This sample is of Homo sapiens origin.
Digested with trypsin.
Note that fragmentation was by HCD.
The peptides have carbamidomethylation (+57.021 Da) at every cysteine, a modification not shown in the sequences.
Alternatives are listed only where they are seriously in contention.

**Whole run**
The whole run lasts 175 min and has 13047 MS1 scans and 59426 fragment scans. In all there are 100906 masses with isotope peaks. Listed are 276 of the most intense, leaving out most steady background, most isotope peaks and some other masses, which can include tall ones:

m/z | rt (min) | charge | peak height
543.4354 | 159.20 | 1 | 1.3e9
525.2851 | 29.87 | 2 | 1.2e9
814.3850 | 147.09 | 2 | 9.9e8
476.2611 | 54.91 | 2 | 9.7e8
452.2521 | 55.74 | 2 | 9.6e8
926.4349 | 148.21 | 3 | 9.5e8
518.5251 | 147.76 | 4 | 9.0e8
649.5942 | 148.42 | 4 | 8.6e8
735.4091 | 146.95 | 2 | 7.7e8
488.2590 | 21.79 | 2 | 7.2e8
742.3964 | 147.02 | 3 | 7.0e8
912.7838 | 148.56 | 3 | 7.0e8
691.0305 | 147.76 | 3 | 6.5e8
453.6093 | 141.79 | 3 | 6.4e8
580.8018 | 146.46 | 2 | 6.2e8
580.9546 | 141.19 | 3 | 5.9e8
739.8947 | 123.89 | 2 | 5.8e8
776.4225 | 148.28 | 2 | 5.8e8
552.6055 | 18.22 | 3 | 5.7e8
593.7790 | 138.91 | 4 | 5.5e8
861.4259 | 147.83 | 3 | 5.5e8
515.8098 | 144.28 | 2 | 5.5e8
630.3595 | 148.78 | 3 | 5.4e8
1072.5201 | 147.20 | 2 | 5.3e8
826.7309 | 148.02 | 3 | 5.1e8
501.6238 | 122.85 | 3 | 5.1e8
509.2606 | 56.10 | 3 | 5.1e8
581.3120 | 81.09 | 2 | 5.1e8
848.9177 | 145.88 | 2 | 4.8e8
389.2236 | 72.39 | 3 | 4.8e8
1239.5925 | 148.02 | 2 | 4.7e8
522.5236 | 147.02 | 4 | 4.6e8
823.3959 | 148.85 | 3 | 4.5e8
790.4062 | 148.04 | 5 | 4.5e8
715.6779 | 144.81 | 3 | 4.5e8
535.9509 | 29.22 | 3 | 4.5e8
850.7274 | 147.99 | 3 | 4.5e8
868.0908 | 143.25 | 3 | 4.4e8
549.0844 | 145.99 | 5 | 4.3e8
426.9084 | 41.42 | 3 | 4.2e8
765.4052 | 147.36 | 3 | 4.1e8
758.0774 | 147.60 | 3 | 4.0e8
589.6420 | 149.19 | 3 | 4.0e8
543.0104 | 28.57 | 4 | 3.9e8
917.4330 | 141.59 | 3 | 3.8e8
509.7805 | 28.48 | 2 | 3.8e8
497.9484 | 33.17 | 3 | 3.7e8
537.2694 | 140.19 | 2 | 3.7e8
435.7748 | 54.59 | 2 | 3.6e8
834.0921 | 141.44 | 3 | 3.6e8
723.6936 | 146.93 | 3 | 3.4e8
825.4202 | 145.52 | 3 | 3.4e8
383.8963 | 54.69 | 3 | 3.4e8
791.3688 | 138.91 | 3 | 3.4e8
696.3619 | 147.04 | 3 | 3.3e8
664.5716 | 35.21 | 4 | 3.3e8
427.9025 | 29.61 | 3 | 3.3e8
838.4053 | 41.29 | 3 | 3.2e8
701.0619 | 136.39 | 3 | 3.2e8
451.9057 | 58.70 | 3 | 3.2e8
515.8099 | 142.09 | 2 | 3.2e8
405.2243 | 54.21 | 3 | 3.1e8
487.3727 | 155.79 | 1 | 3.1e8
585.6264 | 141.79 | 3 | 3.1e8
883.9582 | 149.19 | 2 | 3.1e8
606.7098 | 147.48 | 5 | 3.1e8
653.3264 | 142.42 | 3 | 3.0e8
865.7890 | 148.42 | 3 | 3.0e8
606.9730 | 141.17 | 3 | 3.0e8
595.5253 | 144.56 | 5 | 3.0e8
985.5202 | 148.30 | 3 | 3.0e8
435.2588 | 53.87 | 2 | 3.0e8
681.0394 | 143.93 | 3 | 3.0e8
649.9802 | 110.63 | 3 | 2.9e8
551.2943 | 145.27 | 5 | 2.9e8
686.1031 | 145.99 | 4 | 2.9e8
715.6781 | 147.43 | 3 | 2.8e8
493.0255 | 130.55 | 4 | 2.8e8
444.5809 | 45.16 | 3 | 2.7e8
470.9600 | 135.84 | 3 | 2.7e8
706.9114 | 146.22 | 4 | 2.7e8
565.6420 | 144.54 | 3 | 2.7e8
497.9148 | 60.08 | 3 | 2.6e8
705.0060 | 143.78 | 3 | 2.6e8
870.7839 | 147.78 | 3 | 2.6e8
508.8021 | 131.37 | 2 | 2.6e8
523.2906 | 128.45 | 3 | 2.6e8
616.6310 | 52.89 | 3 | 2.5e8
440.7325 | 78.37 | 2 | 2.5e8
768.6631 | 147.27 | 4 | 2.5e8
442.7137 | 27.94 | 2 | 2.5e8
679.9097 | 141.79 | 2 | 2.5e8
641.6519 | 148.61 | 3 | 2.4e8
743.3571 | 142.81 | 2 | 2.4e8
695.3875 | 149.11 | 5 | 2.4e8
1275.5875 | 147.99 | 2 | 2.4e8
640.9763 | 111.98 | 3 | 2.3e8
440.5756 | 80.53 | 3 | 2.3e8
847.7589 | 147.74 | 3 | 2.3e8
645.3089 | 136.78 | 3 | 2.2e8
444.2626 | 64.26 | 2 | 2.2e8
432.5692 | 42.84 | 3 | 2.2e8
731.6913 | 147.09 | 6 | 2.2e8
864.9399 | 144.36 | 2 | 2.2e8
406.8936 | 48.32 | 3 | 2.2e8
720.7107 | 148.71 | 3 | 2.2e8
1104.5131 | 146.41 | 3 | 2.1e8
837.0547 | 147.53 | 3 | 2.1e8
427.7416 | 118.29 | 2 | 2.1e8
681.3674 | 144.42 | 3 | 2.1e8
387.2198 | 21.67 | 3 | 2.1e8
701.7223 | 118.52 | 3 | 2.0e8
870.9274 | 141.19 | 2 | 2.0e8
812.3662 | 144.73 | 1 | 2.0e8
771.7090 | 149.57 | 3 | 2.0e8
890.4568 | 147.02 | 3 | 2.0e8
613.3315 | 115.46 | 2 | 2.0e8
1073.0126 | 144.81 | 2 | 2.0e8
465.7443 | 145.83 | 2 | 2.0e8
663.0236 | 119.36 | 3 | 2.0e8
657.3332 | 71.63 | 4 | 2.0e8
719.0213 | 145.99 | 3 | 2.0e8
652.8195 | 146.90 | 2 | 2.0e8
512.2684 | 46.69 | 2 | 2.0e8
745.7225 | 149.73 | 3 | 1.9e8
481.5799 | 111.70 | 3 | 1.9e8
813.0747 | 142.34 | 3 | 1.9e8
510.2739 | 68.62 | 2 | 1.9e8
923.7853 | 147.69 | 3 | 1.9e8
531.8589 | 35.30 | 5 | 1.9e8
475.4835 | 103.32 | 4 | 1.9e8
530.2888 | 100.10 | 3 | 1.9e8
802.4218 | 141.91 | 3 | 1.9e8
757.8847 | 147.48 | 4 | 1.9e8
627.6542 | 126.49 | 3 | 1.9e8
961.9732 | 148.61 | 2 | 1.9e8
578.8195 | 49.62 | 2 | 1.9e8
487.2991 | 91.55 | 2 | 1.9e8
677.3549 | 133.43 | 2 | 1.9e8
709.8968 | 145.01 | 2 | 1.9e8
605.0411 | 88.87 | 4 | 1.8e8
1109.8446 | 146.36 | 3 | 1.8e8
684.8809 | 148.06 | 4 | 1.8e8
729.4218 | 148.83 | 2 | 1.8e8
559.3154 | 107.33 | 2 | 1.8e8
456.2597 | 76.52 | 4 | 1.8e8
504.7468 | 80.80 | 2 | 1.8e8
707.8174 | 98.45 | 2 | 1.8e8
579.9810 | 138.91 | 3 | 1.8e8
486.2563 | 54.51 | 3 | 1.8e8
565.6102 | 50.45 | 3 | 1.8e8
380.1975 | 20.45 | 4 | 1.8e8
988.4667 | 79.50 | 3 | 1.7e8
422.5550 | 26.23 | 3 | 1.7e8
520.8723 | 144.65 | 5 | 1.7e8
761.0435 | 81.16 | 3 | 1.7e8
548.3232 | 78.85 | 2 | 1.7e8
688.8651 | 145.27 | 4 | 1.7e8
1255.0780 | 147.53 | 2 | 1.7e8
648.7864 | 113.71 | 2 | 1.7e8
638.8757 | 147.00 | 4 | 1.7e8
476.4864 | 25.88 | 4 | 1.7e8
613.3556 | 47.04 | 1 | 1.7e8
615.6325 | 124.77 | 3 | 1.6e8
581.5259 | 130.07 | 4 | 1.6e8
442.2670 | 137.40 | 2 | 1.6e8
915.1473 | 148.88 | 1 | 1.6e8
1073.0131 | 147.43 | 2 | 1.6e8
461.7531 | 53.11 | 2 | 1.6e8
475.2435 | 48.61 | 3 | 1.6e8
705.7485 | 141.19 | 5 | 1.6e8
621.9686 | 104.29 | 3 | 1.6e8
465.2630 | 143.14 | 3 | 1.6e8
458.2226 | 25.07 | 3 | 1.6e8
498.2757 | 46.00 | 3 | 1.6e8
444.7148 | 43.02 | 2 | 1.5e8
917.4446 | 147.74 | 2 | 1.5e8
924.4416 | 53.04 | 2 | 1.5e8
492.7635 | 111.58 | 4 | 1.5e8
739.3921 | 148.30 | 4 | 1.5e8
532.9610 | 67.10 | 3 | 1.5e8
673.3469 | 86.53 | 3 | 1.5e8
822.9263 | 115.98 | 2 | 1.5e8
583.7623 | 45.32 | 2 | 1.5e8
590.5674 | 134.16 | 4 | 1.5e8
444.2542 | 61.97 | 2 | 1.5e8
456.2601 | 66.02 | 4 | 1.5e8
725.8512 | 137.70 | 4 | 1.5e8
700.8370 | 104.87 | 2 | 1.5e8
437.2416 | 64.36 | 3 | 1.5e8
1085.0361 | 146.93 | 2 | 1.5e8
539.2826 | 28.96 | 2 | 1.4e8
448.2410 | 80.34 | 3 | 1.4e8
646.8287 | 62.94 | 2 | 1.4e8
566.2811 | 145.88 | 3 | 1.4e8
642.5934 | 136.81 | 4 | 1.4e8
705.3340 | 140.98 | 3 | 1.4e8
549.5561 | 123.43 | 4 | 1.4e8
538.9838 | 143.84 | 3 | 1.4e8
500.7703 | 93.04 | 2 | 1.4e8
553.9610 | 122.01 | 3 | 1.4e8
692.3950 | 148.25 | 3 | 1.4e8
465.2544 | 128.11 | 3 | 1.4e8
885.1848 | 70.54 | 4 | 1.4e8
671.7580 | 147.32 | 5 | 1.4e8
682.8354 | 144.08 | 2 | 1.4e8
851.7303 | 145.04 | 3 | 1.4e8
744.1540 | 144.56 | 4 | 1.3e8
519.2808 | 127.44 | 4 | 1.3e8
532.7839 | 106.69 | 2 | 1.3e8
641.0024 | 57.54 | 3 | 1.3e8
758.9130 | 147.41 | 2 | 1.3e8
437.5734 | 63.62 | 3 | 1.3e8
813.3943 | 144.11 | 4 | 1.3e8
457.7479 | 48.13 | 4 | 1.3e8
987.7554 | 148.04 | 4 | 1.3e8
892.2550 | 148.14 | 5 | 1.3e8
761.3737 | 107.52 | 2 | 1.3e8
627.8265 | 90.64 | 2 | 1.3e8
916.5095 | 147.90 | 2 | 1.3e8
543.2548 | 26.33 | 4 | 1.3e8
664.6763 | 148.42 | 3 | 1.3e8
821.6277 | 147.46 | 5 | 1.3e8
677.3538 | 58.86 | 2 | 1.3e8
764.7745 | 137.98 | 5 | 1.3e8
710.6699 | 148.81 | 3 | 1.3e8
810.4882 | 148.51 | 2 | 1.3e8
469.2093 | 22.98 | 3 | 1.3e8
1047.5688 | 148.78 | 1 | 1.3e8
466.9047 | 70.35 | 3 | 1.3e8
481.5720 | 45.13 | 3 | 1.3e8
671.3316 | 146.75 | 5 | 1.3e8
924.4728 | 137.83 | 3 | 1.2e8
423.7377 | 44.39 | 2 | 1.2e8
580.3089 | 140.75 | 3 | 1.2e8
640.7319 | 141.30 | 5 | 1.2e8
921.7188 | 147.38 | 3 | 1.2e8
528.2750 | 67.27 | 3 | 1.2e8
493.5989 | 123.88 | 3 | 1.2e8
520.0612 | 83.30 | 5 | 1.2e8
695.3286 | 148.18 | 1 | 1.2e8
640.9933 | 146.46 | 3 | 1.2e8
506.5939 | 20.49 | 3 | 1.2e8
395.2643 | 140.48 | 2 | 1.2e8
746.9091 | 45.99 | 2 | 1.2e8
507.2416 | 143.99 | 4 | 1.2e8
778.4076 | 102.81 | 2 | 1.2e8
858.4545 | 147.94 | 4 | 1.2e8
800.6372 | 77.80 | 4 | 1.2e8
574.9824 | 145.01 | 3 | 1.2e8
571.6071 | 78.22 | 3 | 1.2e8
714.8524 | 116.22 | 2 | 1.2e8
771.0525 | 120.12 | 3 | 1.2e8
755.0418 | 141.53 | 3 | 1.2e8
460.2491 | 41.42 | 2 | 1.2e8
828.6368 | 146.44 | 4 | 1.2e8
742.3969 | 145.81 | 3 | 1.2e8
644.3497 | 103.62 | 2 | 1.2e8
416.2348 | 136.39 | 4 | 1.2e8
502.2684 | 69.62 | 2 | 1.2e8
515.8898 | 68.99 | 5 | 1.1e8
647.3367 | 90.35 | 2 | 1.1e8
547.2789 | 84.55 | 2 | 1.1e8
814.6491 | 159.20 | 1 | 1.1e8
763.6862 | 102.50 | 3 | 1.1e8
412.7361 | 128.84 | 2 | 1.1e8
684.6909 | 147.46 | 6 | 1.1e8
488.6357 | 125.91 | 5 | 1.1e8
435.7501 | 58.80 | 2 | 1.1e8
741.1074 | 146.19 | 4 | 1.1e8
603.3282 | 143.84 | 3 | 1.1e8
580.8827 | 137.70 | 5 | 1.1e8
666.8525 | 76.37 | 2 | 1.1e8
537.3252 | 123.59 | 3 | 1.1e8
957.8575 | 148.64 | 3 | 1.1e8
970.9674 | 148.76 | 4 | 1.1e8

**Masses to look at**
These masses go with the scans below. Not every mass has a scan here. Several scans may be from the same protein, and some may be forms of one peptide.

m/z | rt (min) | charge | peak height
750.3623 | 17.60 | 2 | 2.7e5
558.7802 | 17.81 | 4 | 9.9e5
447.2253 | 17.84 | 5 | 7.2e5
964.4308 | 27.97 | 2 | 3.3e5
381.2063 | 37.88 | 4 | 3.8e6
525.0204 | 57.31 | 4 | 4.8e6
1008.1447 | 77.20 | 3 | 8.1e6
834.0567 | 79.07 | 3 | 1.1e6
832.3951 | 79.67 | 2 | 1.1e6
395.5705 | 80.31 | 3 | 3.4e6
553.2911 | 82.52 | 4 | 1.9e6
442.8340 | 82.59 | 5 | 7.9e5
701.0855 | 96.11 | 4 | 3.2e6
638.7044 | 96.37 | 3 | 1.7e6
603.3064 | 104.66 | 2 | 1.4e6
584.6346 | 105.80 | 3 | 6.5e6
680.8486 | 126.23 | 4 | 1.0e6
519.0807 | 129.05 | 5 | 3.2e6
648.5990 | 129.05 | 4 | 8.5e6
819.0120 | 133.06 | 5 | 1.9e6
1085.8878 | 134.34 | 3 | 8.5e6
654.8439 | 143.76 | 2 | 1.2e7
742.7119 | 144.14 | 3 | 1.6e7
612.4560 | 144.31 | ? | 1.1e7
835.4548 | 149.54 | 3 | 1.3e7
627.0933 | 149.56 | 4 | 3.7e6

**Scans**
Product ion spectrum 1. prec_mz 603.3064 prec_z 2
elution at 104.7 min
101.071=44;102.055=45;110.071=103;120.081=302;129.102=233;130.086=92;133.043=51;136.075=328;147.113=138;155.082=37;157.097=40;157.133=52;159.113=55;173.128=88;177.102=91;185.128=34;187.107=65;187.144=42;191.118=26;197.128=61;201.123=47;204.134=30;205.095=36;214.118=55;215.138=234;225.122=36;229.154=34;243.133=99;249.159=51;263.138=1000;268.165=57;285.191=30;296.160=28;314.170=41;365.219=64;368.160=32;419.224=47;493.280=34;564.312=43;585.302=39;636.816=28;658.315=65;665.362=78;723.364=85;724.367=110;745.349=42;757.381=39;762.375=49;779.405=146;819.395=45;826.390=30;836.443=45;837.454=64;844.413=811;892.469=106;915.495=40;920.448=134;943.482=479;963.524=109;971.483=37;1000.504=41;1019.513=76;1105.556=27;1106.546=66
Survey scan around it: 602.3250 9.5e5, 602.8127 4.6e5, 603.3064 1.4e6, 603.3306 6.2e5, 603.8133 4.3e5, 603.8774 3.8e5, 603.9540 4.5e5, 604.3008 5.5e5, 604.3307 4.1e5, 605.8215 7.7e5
Match: VSVTARDDVPF
Match probability: 0.90
Close rivals: n/a
Identified fragments: y2 (263.138), b8 (844.413), b9 (943.482), F immonium (120.081), y8 (920.448), internal-VT-CO (173.128), y9 (1019.513), y10 (1106.546), b2 (187.107), internal-VP (197.128), b3-H2O (268.165), a2 (159.113), internal-VT (201.123), y7 (819.395)

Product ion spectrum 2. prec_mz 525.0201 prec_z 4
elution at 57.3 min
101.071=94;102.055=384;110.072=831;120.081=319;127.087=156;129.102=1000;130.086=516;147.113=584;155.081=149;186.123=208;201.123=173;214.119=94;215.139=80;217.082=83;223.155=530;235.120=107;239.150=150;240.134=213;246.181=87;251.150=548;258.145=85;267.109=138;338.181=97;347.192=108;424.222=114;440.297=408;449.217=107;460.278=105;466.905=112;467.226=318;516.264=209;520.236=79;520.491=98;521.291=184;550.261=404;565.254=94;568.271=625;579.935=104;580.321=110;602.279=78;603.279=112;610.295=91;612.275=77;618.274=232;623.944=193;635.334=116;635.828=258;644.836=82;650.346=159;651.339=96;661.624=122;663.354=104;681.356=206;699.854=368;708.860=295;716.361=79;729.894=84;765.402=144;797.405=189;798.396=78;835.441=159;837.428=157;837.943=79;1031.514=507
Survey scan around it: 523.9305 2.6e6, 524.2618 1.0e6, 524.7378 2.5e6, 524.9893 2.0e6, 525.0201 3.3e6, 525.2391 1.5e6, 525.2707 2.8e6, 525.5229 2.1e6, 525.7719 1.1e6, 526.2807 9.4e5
Match: HISETLEQKPHFESSTVK
Match probability: 0.99
Close rivals: n/a
Identified fragments: y1-H2O (129.102), H immonium (110.072), b5 (568.271), y1 (147.113), b2 (251.150), a2 (223.155), y1-NH3 (130.086), y9 (1031.514), b5-H2O (550.261), E immonium (102.055), y12-H2O^2+ (699.854), F immonium (120.081), b4 (467.226), y12^2+ (708.860), y11-NH3^2+ (635.828), y9^2+ (516.264), b6 (681.356), y7 (797.405), y5 (521.291), internal-IS (201.123), y13^2+ (765.402), y11-H2O^2+ (635.334), internal-PH (235.120), b4-H2O (449.217), b6-H2O (663.354), b3 (338.181), Q immonium (101.071), y2 (246.181), internal-SE (217.082), internal-TL (215.139)

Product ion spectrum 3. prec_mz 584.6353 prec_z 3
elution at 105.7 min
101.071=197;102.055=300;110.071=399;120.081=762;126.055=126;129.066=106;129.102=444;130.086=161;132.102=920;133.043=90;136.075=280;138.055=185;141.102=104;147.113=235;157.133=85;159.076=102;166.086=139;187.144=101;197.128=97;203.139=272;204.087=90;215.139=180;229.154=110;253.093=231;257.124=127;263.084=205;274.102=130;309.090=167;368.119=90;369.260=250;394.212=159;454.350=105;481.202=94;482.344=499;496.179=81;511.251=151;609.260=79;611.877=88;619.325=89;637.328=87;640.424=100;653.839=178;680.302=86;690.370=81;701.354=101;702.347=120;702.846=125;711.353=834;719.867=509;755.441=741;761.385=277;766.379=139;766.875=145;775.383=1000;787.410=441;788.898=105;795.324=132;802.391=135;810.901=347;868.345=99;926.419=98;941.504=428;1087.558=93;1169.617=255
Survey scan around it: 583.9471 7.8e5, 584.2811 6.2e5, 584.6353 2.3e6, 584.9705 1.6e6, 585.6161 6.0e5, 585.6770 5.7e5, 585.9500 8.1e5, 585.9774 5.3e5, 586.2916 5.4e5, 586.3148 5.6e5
Match: RIVITGDADIDHDQAL
Match probability: 0.99
Close rivals: n/a
Identified fragments: b14^2+ (775.383), y1 (132.102), b13^2+ (711.353), b7 (755.441), b4 (482.344), b9 (941.504), H immonium (110.071), b15^2+ (810.901), y2 (203.139), b11 (1169.617), b3 (369.260), internal-DH (253.093), Q immonium (101.071), internal-IT (215.139), b12^2+ (653.839), b14-NH3^2+ (766.875), b14-H2O^2+ (766.379), b15-NH3^2+ (802.391), internal-TGD (274.102), b13-NH3^2+ (702.846), b13-H2O^2+ (702.347), a4 (454.350), internal-TG (159.076), internal-IT-CO (187.144), y8 (926.419), internal-IT-H2O (197.128), internal-DIDH (481.202), internal-DHD (368.119), y6-H2O (680.302), internal-DHDQ (496.179)

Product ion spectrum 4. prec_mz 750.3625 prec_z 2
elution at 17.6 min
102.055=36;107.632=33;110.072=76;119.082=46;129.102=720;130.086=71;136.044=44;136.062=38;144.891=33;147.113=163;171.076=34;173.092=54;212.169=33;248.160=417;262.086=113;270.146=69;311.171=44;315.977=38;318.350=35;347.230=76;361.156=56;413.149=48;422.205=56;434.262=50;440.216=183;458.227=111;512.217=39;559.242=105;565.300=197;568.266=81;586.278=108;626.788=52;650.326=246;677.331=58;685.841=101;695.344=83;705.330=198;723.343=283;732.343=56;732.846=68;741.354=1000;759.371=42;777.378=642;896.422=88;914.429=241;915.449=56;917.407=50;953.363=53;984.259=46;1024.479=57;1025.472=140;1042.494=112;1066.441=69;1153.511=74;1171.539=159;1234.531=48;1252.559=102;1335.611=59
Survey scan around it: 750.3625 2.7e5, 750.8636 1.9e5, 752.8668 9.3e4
Match: EAKEQHPDMSVTK
Match probability: 0.99
Close rivals: n/a
Identified fragments: p-H2O^2+ (741.354), y1-H2O (129.102), y7 (777.378), y2 (248.160), b6 (723.343), y11^2+ (650.326), y8 (914.429), b6-H2O (705.330), y5 (565.300), b4-H2O (440.216), y1 (147.113), y10 (1171.539), y9-NH3 (1025.472), y9 (1042.494), b4 (458.227), b5 (586.278), b11 (1252.559), y12^2+ (685.841), y8-H2O (896.422), a6 (695.344), b5-H2O (568.266), y3 (347.230), H immonium (110.072), b10 (1153.511), y1-NH3 (130.086), b9 (1066.441), b12-H2O (1335.611), y12-NH3^2+ (677.331), y9-H2O (1024.479), a2 (173.092), b11^2+ (626.788), b8-H2O (917.407), y4 (434.262), b11-H2O (1234.531), b3-H2O (311.171), y7-H2O (759.371), a1 (102.055)

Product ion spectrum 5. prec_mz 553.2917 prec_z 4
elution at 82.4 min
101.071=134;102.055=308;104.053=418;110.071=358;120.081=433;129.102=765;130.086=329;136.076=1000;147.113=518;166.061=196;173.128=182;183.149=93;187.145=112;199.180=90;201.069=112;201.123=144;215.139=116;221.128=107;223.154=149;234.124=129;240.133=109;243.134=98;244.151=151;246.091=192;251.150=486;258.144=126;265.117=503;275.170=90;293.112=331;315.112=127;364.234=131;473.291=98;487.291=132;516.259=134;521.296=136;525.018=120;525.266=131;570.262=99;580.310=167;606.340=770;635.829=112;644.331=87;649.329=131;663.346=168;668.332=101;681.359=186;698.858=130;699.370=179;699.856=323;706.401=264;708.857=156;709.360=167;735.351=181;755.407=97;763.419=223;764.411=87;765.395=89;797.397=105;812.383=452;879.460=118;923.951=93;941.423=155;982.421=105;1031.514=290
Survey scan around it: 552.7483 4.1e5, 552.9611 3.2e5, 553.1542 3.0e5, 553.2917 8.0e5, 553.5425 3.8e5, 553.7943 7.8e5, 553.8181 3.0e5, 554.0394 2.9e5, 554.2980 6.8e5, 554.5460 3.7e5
Against scan 2, this peptide measures about 113.09 Da heavier. The peaks in common include that scan's y1, y5, y7, y9, y9^2+, y12^2+ and y13^2+. Shifted by that mass: scan 2's b2 to 364.234 (b3 here), b4 to 580.310 (b5 here), b5 to 681.359 (b6 here).
Match: IHISETLEQKPHFESSTVK
Match probability: 0.99
Close rivals: n/a
Identified fragments: y1-H2O (129.102), y1 (147.113), b2 (251.150), F immonium (120.081), H immonium (110.071), y1-NH3 (130.086), y12-H2O^2+ (699.856), E immonium (102.055), y9 (1031.514), b6 (681.359), b6-H2O (663.346), b5 (580.310), y12^2+ isotope (709.360), y12^2+ (708.857), a2 (223.154), y5 (521.296), Q immonium (101.071), y9^2+ (516.259), y18^4+ isotope (525.266), b3 (364.234), b12-NH3^2+ (698.858), y18^4+ (525.018), y11-NH3^2+ (635.829), y7 (797.397), y16^2+ (923.951), y13^2+ (765.395), y11^2+ (644.331)

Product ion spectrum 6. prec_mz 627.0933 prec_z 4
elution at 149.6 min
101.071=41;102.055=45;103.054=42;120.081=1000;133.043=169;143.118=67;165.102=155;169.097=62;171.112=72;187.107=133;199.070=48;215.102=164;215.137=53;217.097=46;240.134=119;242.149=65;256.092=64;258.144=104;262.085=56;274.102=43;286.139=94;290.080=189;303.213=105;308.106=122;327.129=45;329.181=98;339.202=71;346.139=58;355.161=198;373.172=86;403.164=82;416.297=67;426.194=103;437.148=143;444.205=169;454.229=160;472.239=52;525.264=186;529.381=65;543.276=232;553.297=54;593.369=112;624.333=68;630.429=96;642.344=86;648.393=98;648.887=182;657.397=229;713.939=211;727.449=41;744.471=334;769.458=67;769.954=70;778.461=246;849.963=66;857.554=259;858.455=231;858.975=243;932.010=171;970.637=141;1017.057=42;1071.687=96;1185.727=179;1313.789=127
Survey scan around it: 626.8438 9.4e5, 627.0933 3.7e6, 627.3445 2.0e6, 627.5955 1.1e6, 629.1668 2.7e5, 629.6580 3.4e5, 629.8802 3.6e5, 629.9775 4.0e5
Match: VDASVAVFCEIQNTLINTLIRK via the M+1 peak
Match probability: 0.99
Close rivals: n/a
Identified fragments: F immonium (120.081), y6 (744.471), y7 (857.554), y13^2+ (778.461), b6 (543.276), y11^2+ (657.397), y12^2+ (713.939), b4-H2O (355.161), internal-CE (290.080), b6-H2O (525.264), y11-NH3^2+ (648.887), y10 (1185.727), y15^2+ (932.010), C(cam) immonium (133.043), b2 (215.102), b5-H2O (454.229), internal-FCE (437.148), y8 (970.637), a2 (187.107), y11 (1313.789), internal-FC (308.106), y10^2+ (593.369), y2 (303.213), a3 (258.144), y11-H2O^2+ (648.393), internal-NTL (329.181), y9 (1071.687), y5 (630.429), b3 (286.139), b4 (373.172), b7 (642.344), internal-CEI (403.164), internal-VA (171.112), y13-NH3^2+ (769.954), b7-H2O (624.333), y13-H2O^2+ (769.458), y3 (416.297), internal-VA-CO (143.118), y14-NH3^2+ (849.963), y4 (529.381), internal-IQ (242.149), internal-DAS-H2O (256.092), internal-CE-CO (262.085), internal-TL (215.137), b5 (472.239), E immonium (102.055), internal-DAS (274.102), y17^2+ (1017.057), Q immonium (101.071), y6-NH3 (727.449)

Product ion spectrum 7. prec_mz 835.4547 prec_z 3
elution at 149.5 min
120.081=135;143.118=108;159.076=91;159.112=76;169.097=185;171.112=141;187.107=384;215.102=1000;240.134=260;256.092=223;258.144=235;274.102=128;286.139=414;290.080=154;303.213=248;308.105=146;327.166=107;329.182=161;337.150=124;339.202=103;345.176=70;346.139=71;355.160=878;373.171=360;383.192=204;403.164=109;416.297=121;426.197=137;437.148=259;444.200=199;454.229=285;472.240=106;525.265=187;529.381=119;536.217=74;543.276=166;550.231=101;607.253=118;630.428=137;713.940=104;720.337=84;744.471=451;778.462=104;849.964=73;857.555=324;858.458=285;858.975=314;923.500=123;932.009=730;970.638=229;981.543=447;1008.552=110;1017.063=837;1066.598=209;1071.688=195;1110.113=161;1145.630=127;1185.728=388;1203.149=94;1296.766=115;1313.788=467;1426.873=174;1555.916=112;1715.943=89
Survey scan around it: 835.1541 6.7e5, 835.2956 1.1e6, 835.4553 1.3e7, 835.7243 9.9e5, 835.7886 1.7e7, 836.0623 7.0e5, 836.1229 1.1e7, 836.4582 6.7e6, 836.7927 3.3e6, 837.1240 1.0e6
Match: VDASVAVFCEIQNTLINTLIRK
Match probability: 0.99
Close rivals: n/a
Identified fragments: b2 (215.102), b4-H2O (355.160), y17^2+ (1017.063), y15^2+ (932.009), y11 (1313.788), y6 (744.471), y16^2+ (981.543), b3 (286.139), y10 (1185.728), a2 (187.107), b4 (373.171), y7 (857.555), b5-H2O (454.229), internal-FCE (437.148), y2 (303.213), a3 (258.144), y8 (970.638), internal-DAS-H2O (256.092), y18^2+ (1066.598), y9 (1071.688), b6-H2O (525.265), y12 (1426.873), b6 (543.276), y19^2+ (1110.113), internal-NTL (329.182), internal-CE (290.080), internal-FC (308.105), internal-VA (171.112), y5 (630.428), F immonium (120.081), internal-DAS (274.102), y20^2+ (1145.630), y15-NH3^2+ (923.500), y3 (416.297), y4 (529.381), y11-NH3 (1296.766), y13 (1555.916), y17-NH3^2+ (1008.552), internal-CEI (403.164), internal-VA-CO (143.118), b5 (472.240), y13^2+ (778.462), y12^2+ (713.940), internal-FCEI (550.231), y21^2+ (1203.149), internal-AS (159.076), y14 (1715.943), internal-VFCE (536.217), y14-NH3^2+ (849.964), a4 (345.176)

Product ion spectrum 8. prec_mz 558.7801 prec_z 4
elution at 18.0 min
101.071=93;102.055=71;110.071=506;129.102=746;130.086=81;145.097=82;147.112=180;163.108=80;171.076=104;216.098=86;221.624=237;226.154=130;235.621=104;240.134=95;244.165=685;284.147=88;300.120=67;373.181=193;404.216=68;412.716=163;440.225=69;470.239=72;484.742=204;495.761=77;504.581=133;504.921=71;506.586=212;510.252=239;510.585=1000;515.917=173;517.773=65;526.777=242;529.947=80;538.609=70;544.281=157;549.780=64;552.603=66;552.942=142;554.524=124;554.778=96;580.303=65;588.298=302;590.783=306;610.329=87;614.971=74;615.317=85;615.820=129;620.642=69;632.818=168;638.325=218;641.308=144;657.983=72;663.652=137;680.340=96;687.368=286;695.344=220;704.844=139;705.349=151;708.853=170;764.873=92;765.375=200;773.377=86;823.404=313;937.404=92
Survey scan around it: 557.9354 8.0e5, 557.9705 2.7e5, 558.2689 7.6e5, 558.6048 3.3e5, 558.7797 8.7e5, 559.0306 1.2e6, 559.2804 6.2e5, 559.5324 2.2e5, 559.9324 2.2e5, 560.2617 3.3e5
Match: RESPPAGQKTPDSGHVSQEPK
Match probability: 0.99
Close rivals: n/a
Identified fragments: y1-H2O (129.102), y2 (244.165), H immonium (110.071), b8 (823.404), y11^2+ (590.783), y5 (588.298), y6 (687.368), b10^2+ (526.777), b7 (695.344), b6 (638.325), y9^2+ (484.742), b3 (373.181), y1 (147.112), b15^3+ (515.917), b12^2+ (632.818), y7^2+ (412.716), y13^2+ (705.349), y12^2+ (641.308), b14^2+ (704.844), b19^3+ (663.652), y2-H2O (226.154), p-NH3^4+ (554.524), b4^2+ (235.621), p-NH3^4+ isotope (554.778), Q immonium (101.071), b5^2+ (284.147), a6 (610.329), b15^2+ (773.377), internal-SQ (216.098), y1-NH3 (130.086), b4 (470.239), E immonium (102.055), b18^3+ (620.642), internal-PDS (300.120), b10-H2O^2+ (517.773)

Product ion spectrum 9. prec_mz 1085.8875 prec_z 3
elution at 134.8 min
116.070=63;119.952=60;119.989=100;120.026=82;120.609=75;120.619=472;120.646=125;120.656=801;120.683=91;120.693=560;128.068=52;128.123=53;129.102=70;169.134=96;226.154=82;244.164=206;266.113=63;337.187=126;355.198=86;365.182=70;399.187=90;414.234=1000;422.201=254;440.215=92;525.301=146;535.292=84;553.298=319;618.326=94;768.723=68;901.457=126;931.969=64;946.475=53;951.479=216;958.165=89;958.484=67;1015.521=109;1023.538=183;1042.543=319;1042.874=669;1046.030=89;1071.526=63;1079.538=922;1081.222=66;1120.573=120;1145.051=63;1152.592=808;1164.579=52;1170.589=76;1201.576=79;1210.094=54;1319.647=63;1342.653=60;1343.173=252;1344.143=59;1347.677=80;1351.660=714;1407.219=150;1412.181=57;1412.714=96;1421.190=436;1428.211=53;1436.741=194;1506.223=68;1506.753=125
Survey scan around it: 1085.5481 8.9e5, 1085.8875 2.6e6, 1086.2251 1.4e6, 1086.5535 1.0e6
Match: unassigned

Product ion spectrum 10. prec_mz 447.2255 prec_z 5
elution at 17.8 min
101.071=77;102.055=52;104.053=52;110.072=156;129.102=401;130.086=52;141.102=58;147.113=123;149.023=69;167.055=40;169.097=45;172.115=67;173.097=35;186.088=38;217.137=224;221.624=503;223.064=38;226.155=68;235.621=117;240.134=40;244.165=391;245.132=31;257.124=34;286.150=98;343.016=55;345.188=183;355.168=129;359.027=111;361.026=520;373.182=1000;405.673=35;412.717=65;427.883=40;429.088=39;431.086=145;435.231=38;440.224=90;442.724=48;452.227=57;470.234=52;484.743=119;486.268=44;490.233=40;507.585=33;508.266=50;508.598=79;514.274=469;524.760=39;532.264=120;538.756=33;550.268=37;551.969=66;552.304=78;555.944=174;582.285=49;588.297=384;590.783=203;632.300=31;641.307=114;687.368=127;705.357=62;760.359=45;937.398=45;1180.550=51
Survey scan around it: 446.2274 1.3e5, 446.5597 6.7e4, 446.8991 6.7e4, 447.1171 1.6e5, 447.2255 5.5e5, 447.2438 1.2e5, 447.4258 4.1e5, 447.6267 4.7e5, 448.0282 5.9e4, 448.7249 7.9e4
The same neutral mass as scan 8, in a different charge state and at about the same time. Recurring here: scan 8's y2, y5, y6, y7^2+, y9^2+, y11^2+, y12^2+ and y13^2+.
Match: RESPPAGQKTPDSGHVSQEPK
Match probability: 0.99
Close rivals: n/a
Identified fragments: b3 (373.182), y1-H2O (129.102), y2 (244.165), y5 (588.297), y11^2+ (590.783), a3 (345.188), y16^3+ (555.944), H immonium (110.072), b3-H2O (355.168), y6 (687.368), y1 (147.113), y15^3+ (532.264), y9^2+ (484.743), b4^2+ (235.621), y12^2+ (641.307), b2 (286.150), Q immonium (101.071), y2-H2O (226.155), y7^2+ (412.717), y13^2+ (705.357), internal-PA-CO (141.102), b4-H2O (452.227), y1-NH3 (130.086), b4 (470.234), E immonium (102.055), y11 (1180.550), internal-PA (169.097), internal-GQ (186.088), internal-AGQ (257.124), y12-H2O^2+ (632.300)

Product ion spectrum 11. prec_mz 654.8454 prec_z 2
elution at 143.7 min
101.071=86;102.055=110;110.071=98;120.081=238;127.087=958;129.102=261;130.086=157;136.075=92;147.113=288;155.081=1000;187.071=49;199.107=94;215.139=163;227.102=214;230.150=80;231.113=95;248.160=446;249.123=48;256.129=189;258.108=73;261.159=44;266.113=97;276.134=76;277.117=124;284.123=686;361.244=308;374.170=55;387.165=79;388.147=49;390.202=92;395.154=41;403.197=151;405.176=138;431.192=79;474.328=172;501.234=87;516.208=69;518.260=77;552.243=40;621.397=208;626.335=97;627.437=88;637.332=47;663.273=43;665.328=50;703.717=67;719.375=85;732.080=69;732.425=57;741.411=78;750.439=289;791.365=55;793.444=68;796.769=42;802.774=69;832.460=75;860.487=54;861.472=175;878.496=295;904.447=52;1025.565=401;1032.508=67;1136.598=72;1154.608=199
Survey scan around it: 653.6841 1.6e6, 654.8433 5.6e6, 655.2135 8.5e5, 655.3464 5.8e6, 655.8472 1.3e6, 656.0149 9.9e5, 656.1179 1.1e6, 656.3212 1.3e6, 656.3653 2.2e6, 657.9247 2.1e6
Match: GPEFQEFLLTK
Match probability: 0.99
Close rivals: n/a
Identified fragments: b2 (155.081), a2 (127.087), b3 (284.123), y2 (248.160), y8 (1025.565), y3 (361.244), y7 (878.496), y6 (750.439), y1 (147.113), y1-H2O (129.102), F immonium (120.081), internal-PE (227.102), y5 (621.397), y9 (1154.608), a3 (256.129), y7-NH3 (861.472), y4 (474.328), internal-LT (215.139), y1-NH3 (130.086), a4 (403.197), internal-EFQ (405.176), internal-EF (277.117), E immonium (102.055), b3-H2O (266.113), y10^2+ (626.335), internal-PE-CO (199.107), internal-EFL (390.202), Q immonium (101.071), y2-H2O (230.150), b4 (431.192), internal-EFQ-H2O (387.165), internal-QEFL (518.260), internal-FQ (276.134), internal-QE (258.108), y9-H2O (1136.598), y6-H2O (732.425), internal-PEF (374.170), y7-H2O (860.487), internal-EF-CO (249.123), internal-FL (261.159), internal-FQEF (552.243)

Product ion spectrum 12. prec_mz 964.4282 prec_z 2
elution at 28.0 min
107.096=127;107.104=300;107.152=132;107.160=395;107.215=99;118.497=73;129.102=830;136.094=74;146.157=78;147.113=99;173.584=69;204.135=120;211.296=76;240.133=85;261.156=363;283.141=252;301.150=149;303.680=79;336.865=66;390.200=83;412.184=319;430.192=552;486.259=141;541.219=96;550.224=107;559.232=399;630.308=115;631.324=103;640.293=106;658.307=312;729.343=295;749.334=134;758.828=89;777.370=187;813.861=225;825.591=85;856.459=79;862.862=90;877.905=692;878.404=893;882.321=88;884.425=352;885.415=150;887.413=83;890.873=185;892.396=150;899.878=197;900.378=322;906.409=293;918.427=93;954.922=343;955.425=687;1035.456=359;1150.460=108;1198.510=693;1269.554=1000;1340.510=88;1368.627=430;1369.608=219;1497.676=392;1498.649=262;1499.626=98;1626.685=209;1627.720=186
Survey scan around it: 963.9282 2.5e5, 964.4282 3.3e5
Match: GDKEEVAYEERACEGGK via the M+1 peak
Match probability: 0.99
Close rivals: n/a
Identified fragments: y11 (1269.554), y15^2+ isotope (878.404), y1-H2O (129.102), y10 (1198.510), y15^2+ (877.905), p-NH3^2+ (955.425), b4 (430.192), y12 (1368.627), b5 (559.232), y13 (1497.676), y3 (261.156), y9 (1035.456), p-H2O^2+ (954.922), b4-H2O (412.184), b6 (658.307), b7 (729.343), y8 (906.409), b3-H2O (283.141), y14^2+ (813.861), y14 (1626.685), y7 (777.370), b16^2+ (890.873), b8 (892.396), b3 (301.150), internal-KEEV (486.259), y13^2+ (749.334), y2 (204.135), a6 (630.308), y5 (550.224), b6-H2O (640.293), y1 (147.113), b5-H2O (541.219), y4 (390.200)

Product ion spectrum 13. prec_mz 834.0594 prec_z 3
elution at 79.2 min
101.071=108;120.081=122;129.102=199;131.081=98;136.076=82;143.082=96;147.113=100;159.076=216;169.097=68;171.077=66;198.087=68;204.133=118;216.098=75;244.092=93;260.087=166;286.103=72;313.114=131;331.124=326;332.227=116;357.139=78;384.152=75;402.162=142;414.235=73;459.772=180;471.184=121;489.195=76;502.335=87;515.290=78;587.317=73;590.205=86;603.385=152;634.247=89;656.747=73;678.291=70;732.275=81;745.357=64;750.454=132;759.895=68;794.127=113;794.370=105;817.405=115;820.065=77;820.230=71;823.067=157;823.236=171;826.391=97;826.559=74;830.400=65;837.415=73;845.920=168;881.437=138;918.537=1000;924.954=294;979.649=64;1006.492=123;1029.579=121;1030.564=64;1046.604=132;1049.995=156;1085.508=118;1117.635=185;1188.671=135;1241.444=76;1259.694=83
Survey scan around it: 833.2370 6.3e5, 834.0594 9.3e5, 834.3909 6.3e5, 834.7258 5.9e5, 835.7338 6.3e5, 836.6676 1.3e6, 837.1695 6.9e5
Match: ASGDASYSAGDSGDAAAQPAFTGIKGK
Match probability: 0.99
Close rivals: n/a
Identified fragments: y9 (918.537), b4 (331.124), y20^2+ (924.954), b2 (159.076), y1-H2O (129.102), y11 (1117.635), y9^2+ (459.772), y18^2+ (845.920), internal-SGD (260.087), y22^2+ (1049.995), y6 (603.385), b5 (402.162), y19^2+ (881.437), y12 (1188.671), y7 (750.454), y10 (1046.604), b4-H2O (313.114), y21^2+ (1006.492), F immonium (120.081), y10-NH3 (1029.579), b6-H2O (471.184), y23^2+ (1085.508), y2 (204.133), y3 (332.227), y17^2+ (817.405), Q immonium (101.071), y1 (147.113), a2 (131.081), internal-AA (143.082), internal-GDA (244.092), b7-H2O (634.247), y5 (502.335), y13 (1259.694), Y immonium (136.076), y10-NH3^2+ (515.290), b14 (1241.444), b6 (489.195), b3 (216.098), b5-H2O (384.152), y18-NH3^2+ (837.415), internal-PAFTGI (587.317), y16^2+ (759.895), internal-PA (169.097), b3-H2O (198.087)

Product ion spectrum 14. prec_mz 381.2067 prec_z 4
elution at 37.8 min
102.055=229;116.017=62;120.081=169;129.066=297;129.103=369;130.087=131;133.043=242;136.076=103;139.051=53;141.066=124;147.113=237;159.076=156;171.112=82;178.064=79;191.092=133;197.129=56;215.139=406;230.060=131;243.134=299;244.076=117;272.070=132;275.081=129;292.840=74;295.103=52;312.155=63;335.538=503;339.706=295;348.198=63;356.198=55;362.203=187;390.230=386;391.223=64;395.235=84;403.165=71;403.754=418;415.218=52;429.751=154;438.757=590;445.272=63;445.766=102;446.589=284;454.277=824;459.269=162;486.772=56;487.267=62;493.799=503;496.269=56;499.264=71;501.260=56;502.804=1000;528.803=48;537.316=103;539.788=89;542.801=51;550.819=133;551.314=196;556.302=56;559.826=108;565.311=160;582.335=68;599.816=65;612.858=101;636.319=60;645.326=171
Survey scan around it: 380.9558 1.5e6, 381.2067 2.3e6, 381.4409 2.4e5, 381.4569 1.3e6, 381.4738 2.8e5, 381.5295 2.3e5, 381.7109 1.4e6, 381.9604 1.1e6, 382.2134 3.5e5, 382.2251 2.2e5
Match: LECNPTARIYRK via the M+1 peak
Match probability: 0.99
Close rivals: n/a
Identified fragments: y8^2+ (502.804), y7^2+ (454.277), y8^3+ (335.538), y8-H2O^2+ (493.799), y6^2+ (403.754), a2 (215.139), y1-H2O (129.103), b2 (243.134), C(cam) immonium (133.043), y1 (147.113), E immonium (102.055), y9-NH3^2+ (551.314), y9-H2O^2+ (550.819), y1-NH3 (130.087), internal-CN (275.081), y9^2+ (559.826), Y immonium (136.076), y7-NH3^2+ (445.766), b3 (403.165), y7-H2O^2+ (445.272)

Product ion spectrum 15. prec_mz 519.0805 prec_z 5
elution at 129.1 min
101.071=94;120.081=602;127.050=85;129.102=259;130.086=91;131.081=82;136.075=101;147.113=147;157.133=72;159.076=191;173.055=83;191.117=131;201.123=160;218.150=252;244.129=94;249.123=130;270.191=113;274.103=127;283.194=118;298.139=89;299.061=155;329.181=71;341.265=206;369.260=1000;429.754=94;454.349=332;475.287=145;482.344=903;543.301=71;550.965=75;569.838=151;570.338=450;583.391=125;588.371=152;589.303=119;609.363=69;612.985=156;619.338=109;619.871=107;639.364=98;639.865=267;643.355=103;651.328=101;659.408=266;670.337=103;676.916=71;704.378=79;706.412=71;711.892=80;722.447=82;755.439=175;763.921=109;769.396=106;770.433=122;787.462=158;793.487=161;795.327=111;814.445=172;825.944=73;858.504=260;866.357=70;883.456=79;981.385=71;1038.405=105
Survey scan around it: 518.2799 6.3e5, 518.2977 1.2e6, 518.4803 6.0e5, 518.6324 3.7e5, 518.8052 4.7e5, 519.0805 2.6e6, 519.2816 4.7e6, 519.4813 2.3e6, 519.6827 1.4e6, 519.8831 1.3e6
Relative to scan 3, the neutral mass is about 839.48 Da heavier. Recurring here: scan 3's b3, b4 and b7.
Match: RIVITGDADIDHDQALAQAIKEAK
Match probability: 0.99
Close rivals: n/a
Identified fragments: b3 (369.260), b4 (482.344), a4 (454.349), y6 (659.408), y8 (858.504), y1-H2O (129.102), y2 (218.150), a3 (341.265), internal-TG (159.076), b7 (755.439), y2-NH3 (201.123), y7 (787.462), y17^3+ (612.985), y5 (588.371), y1 (147.113), y4 (475.287), internal-TGD (274.103), b5 (583.391), y7-NH3 (770.433), y16^3+ (589.303), b5-H2O^2+ (283.194), b2 (270.191), y14^2+ (769.396), y19^3+ (670.337), y12^2+ (643.355), y18^3+ (651.328), y8^2+ (429.754), Q immonium (101.071), y1-NH3 (130.086), internal-GD (173.055), internal-TG-CO (131.081), y13^2+ (711.892), y16^2+ (883.456), y15^3+ (550.965), y15^2+ (825.944), y3-H2O (329.181)

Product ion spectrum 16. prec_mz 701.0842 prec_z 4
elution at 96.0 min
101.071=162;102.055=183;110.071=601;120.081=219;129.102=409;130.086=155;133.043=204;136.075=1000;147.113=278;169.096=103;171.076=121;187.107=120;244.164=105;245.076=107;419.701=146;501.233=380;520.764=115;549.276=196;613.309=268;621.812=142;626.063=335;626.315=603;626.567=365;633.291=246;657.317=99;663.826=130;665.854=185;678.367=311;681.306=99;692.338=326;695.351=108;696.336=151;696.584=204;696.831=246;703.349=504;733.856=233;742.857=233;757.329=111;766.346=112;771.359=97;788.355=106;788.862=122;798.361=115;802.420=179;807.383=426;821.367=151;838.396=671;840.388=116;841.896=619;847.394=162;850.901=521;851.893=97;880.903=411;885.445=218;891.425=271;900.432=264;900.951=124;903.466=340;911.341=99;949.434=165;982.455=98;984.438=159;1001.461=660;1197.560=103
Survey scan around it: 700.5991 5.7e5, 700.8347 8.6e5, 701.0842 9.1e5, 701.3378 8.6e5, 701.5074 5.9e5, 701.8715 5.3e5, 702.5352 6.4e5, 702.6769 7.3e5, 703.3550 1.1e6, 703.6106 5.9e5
Match: GFRGGLDVTHGQTGTESVYCNFRNK via the M+1 peak
Match probability: 0.99
Close rivals: n/a
Identified fragments: Y immonium (136.075), y6 (838.396), y7 (1001.461), b17-H2O^2+ (841.896), H immonium (110.071), b17^2+ (850.901), b7 (703.349), b16^2+ (807.383), y15^2+ (880.903), y1-H2O (129.102), y7^2+ (501.233), b9 (903.466), b14^2+ (692.338), y5 (678.367), y1 (147.113), b18-H2O^2+ (891.425), b12^2+ (613.309), b18^2+ (900.432), p-NH3^4+ isotope (696.831), y16^3+ (633.291), b15-H2O^2+ (733.856), b15^2+ (742.857), F immonium (120.081), C(cam) immonium (133.043), p-NH3^4+ (696.584), b11^2+ (549.276), E immonium (102.055), b8 (802.420), y16^2+ (949.434), b23^3+ (847.394), Q immonium (101.071), y7-NH3 (984.438), y1-NH3 (130.086), p-H2O^4+ (696.336), y6-NH3 (821.367), y6^2+ (419.701), b13^2+ (663.826), y13^2+ isotope (788.862), internal-SV (187.107), b10^2+ (520.764), y13^2+ (788.355), internal-SV-H2O (169.096)

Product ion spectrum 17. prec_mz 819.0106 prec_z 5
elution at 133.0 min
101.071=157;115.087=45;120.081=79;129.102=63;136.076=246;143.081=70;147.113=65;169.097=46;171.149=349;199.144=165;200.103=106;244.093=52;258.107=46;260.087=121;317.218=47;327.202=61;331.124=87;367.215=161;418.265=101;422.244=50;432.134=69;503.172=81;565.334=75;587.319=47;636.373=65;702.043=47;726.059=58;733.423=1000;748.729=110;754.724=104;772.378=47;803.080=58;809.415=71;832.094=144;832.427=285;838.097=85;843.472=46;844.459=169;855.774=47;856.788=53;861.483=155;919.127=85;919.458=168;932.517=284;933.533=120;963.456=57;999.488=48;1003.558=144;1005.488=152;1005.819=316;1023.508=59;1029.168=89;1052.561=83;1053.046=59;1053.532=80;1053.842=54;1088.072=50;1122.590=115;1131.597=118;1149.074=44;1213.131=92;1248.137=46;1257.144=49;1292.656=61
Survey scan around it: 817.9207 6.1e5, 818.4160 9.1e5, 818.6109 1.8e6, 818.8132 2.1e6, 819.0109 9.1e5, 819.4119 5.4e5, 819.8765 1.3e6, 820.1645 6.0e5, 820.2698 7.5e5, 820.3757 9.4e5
Match: VVQETVLVEERRVVHASGDASYSAGDSGDAAAQPAFTGIK via the M+3 peak
Match probability: 0.90
Close rivals: n/a
Identified fragments: y7 (733.423), a2 (171.149), b29^3+ isotope (1005.819), y9 (932.517), Y immonium (136.076), y8-NH3 (844.459), b26^3+ isotope (919.458), b2 (199.144), y7^2+ (367.215), Q immonium (101.071), y8 (861.483), b29^3+ (1005.488), y10 (1003.558), internal-SGD (260.087), b21^2+ (1131.597), b21-H2O^2+ (1122.590), internal-AQ (200.103), b21^3+ (754.724), y4 (418.265), b22^2+ (1213.131), b30^3+ (1029.168), internal-ASGD (331.124), b23^3+ (838.097), b26^3+ (919.127), b19^2+ (1052.561), F immonium (120.081), y5 (565.334), internal-AA (143.081), y6 (636.373), y1 (147.113), y1-H2O (129.102), b3 (327.202), internal-GDA (244.093), y8-H2O^2+ (422.244), b20^2+ (1088.072), b19^3+ (702.043), internal-PAFTGI (587.319), y3 (317.218), internal-PA (169.097), internal-QE (258.107), b23-NH3^2+ (1248.137), y8-H2O (843.472), internal-AA-CO (115.087)

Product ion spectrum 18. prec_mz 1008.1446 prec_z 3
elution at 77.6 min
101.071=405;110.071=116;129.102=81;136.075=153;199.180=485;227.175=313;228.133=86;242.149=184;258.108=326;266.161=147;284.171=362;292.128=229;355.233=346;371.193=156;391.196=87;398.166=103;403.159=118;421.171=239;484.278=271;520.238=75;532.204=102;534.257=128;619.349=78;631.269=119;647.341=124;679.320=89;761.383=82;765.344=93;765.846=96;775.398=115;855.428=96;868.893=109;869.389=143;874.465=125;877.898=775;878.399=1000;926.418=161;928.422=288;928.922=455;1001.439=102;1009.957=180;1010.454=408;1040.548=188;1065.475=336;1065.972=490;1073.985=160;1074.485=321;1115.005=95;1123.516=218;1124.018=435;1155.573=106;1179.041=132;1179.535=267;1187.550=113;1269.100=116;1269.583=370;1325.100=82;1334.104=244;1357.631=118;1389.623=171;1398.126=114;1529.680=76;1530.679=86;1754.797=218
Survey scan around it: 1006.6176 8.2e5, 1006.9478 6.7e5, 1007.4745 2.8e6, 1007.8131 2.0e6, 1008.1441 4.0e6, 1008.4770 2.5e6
Match: no confident match

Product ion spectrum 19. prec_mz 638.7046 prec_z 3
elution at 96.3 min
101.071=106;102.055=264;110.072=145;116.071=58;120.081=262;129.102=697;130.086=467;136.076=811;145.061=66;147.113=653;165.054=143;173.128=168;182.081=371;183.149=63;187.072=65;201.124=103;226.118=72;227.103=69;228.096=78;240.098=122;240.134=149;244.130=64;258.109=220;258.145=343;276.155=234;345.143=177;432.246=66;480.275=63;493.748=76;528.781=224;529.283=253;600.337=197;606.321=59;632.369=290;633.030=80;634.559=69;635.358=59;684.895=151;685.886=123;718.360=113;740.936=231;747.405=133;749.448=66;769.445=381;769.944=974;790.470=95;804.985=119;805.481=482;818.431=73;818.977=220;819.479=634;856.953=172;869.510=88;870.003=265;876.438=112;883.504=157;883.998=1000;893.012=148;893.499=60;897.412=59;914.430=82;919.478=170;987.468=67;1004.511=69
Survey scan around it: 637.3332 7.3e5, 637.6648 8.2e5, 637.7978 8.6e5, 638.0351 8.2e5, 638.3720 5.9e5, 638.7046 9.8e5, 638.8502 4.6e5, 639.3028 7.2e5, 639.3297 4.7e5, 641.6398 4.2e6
Match: GSTAVGVRGRDIVVLGVEK via the M+2 peak
Match probability: 0.85
Close rivals: n/a
Identified fragments: b16^2+ isotope (769.944), y1-H2O (129.102), y1 (147.113), b17^2+ isotope (819.479), y1-NH3 (130.086), b16^2+ (769.445), y2-H2O (258.145), p-NH3^3+ (632.369), E immonium (102.055), b11^2+ isotope (529.283), y2 (276.155), b15^2+ (740.936), b11^2+ (528.781), b17^2+ (818.977), b18^2+ (883.504), b3-H2O (228.096), y4 (432.246), b2 (145.061)

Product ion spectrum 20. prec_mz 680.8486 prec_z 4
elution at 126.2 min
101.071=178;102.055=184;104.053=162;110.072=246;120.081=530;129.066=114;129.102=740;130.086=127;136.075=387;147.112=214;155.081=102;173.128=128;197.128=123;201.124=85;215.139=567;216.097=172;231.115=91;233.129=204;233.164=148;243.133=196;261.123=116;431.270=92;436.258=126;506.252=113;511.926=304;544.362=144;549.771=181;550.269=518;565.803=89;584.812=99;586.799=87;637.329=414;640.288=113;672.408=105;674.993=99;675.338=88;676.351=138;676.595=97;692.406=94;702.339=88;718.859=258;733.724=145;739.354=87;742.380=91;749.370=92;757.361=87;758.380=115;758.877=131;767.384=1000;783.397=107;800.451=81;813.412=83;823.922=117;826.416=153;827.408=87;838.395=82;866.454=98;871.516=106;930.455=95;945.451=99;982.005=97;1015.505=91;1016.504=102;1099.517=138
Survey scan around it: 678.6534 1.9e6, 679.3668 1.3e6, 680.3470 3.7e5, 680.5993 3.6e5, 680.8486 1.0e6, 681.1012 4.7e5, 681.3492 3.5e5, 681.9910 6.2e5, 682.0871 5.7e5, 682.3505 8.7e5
Match: EIMFHVSTKLPYTEGDAQQLQRK via the M+1 peak
Match probability: 0.99
Close rivals: n/a
Identified fragments: y13^2+ (767.384), y1-H2O (129.102), a2 (215.139), F immonium (120.081), y11^2+ (637.329), Y immonium (136.075), y13^3+ (511.926), y12^2+ (718.859), H immonium (110.072), y1 (147.112), internal-PY-CO (233.129), b2 (243.133), a1 (102.055), Q immonium (101.071), M immonium (104.053), y21^3+ (826.416), y19^3+ (733.724), y4 (544.362), p-NH3^4+ (676.351), y13-NH3^2+ (758.877), y1-NH3 (130.086), y7^2+ (436.258), y14^2+ (823.922), internal-PY (261.123), y13-H2O^2+ (758.380), b5-H2O (640.288), y7 (871.516), y5 (672.408), b10-H2O^2+ (584.812), b8 (945.451), y17^2+ (982.005), y3 (431.270), b18-H2O^2+ (1015.505), b6-H2O (739.354), y10^2+ (586.799), b6 (757.361)

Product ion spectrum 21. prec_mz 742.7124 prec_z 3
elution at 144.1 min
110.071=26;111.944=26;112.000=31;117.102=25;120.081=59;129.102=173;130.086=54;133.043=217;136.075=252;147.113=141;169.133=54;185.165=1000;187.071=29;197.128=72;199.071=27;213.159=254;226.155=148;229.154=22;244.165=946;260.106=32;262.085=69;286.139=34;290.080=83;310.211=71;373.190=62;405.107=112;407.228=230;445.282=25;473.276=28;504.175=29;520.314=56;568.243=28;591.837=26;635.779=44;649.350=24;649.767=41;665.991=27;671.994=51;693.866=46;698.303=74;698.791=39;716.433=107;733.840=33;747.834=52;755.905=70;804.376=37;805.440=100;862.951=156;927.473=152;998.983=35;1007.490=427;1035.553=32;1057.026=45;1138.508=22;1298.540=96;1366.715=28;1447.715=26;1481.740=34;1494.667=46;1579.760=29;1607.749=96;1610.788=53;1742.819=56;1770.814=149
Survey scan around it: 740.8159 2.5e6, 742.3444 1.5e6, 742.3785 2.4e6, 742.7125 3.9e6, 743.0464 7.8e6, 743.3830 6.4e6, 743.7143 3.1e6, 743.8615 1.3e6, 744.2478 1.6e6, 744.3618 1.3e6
Match: LVCEDVNVDRFYPVLYPK
Match probability: 0.99
Close rivals: n/a
Identified fragments: a2 (185.165), y2 (244.165), y16^2+ (1007.490), b2 (213.159), Y immonium (136.075), y3 (407.228), C(cam) immonium (133.043), y1-H2O (129.102), y14^2+ (862.951), y15^2+ (927.473), y2-H2O (226.155), y1 (147.113), internal-CED (405.107), y6 (716.433), y13^2+ (805.440), b13 (1607.749), internal-CE (290.080), internal-PV (197.128), internal-PVL (310.211), y12^2+ (755.905), internal-CE-CO (262.085), b3 (373.190), F immonium (120.081), y4 (520.314), y1-NH3 (130.086), internal-PV-CO (169.133), y16^3+ (671.994), y17^2+ (1057.026), b13^2+ (804.376), y16-NH3^2+ (998.983), internal-VC (260.106), a13 (1579.760), internal-VCED (504.175), internal-YPVL (473.276), y9^2+ (591.837), y10^2+ (649.350)

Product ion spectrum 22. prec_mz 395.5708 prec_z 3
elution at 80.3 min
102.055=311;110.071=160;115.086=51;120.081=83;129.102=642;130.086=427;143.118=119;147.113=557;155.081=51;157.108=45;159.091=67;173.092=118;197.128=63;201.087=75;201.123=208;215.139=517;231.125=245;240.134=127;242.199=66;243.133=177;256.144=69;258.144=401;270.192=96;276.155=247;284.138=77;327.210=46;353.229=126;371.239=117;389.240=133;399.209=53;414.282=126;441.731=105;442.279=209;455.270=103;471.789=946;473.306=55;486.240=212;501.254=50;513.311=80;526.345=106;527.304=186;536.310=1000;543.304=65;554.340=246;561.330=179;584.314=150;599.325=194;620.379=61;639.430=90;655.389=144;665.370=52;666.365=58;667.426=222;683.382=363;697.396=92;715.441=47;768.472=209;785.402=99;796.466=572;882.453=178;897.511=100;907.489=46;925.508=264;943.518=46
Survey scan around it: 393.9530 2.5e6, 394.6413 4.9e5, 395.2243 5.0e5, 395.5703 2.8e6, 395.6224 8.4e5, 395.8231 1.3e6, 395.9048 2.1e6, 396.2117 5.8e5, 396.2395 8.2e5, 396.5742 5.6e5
Match: LEARLNVLEK
Match probability: 0.99
Close rivals: n/a
Identified fragments: y9^2+ (536.310), y8^2+ (471.789), y1-H2O (129.102), b7 (796.466), y1 (147.113), a2 (215.139), y1-NH3 (130.086), y2-H2O (258.144), E immonium (102.055), y2 (276.155), a7 (768.472), y9-H2O^2+ (527.304), b2 (243.133), y3 (389.240), internal-EA-CO (173.092), internal-ARLN (455.270), internal-RL (270.192), b6 (697.396), internal-EA (201.087), internal-RL-CO (242.199)

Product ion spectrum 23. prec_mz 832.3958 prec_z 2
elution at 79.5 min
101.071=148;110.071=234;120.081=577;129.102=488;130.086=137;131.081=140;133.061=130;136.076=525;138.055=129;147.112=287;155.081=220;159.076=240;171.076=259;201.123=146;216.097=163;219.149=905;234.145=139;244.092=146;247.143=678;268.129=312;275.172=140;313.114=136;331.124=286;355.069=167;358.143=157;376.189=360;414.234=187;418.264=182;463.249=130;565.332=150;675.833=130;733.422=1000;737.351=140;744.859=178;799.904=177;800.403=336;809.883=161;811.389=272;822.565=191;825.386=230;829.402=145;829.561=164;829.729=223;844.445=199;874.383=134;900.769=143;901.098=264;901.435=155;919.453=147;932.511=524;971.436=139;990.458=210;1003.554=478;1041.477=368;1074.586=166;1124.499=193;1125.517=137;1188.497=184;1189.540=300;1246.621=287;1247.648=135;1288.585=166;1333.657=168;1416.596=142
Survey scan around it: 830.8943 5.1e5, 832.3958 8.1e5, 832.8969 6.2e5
Match: SAGDSGDAAAQPAFTGIK
Match probability: 0.99
Close rivals: n/a
Identified fragments: y7 (733.422), F immonium (120.081), y9 (932.511), y1-H2O (129.102), y10 (1003.554), y1 (147.112), b4 (331.124), b2 (159.076), y8-NH3 (844.445), y4 (418.264), y11 (1074.586), b3 (216.097), y5 (565.332), Q immonium (101.071), internal-AGD (244.092), a2 (131.081), y1-NH3 (130.086), b4-H2O (313.114)

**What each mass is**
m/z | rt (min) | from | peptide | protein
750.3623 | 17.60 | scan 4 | EAKEQHPDMSVTK | EPB41L3 (or a close relative)
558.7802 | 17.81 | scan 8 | RESPPAGQKTPDSGHVSQEPK | RAP1GAP
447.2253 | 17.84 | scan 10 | RESPPAGQKTPDSGHVSQEPK | RAP1GAP
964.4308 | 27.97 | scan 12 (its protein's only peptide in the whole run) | GDKEEVAYEERACEGGK via the M+1 peak | HEBP1 (rests on one peptide)
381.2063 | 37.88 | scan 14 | LECNPTARIYRK via the M+1 peak | RAP1GAP
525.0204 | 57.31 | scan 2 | HISETLEQKPHFESSTVK | EPB41L3
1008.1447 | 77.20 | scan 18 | unlabelled | -
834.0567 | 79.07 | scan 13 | ASGDASYSAGDSGDAAAQPAFTGIKGK | EPB41L3
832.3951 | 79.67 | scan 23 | SAGDSGDAAAQPAFTGIK | EPB41L3
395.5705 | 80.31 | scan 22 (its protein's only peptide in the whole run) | LEARLNVLEK | EEF1D (rests on one peptide)
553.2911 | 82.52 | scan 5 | IHISETLEQKPHFESSTVK | EPB41L3
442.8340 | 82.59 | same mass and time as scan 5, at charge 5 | IHISETLEQKPHFESSTVK | EPB41L3
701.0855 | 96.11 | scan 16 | GFRGGLDVTHGQTGTESVYCNFRNK via the M+1 peak | RAP1GAP
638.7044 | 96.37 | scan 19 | GSTAVGVRGRDIVVLGVEK via the M+2 peak | PSMA7
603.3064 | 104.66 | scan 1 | VSVTARDDVPF | RAP1GAP
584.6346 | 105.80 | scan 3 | RIVITGDADIDHDQAL | EPB41L3
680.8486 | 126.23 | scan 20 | EIMFHVSTKLPYTEGDAQQLQRK via the M+1 peak | RAP1GAP
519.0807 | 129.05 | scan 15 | RIVITGDADIDHDQALAQAIKEAK | EPB41L3
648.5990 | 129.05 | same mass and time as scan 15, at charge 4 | RIVITGDADIDHDQALAQAIKEAK | EPB41L3
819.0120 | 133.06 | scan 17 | VVQETVLVEERRVVHASGDASYSAGDSGDAAAQPAFTGIK via the M+3 peak | EPB41L3
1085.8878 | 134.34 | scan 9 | unlabelled | -
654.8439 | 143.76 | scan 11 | GPEFQEFLLTK | RAP1GAP
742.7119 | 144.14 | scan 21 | LVCEDVNVDRFYPVLYPK | RAP1GAP
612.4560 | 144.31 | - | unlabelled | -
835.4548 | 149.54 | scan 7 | VDASVAVFCEIQNTLINTLIRK | ACADSB
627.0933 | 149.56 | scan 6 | VDASVAVFCEIQNTLINTLIRK via the M+1 peak | ACADSB

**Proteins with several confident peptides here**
- Scans 1, 8, 10, 11, 14, 16, 20 and 21: 7 peptides of Rap1 GTPase-activating protein 1 (RAP1GAP, P47736). These scans cover residues 81-92, 159-176, 238-285, 334-344, 358-368 and 513-533 of its 663 residues.
- Scans 2, 3, 4, 5, 13, 15, 17 and 23: 8 peptides of Band 4.1-like protein 3 (EPB41L3, Q9Y2J2). These scans cover residues 851-892, 934-952 and 1038-1071 of its 1087 residues. 1 of the peptides could also come from a close relative.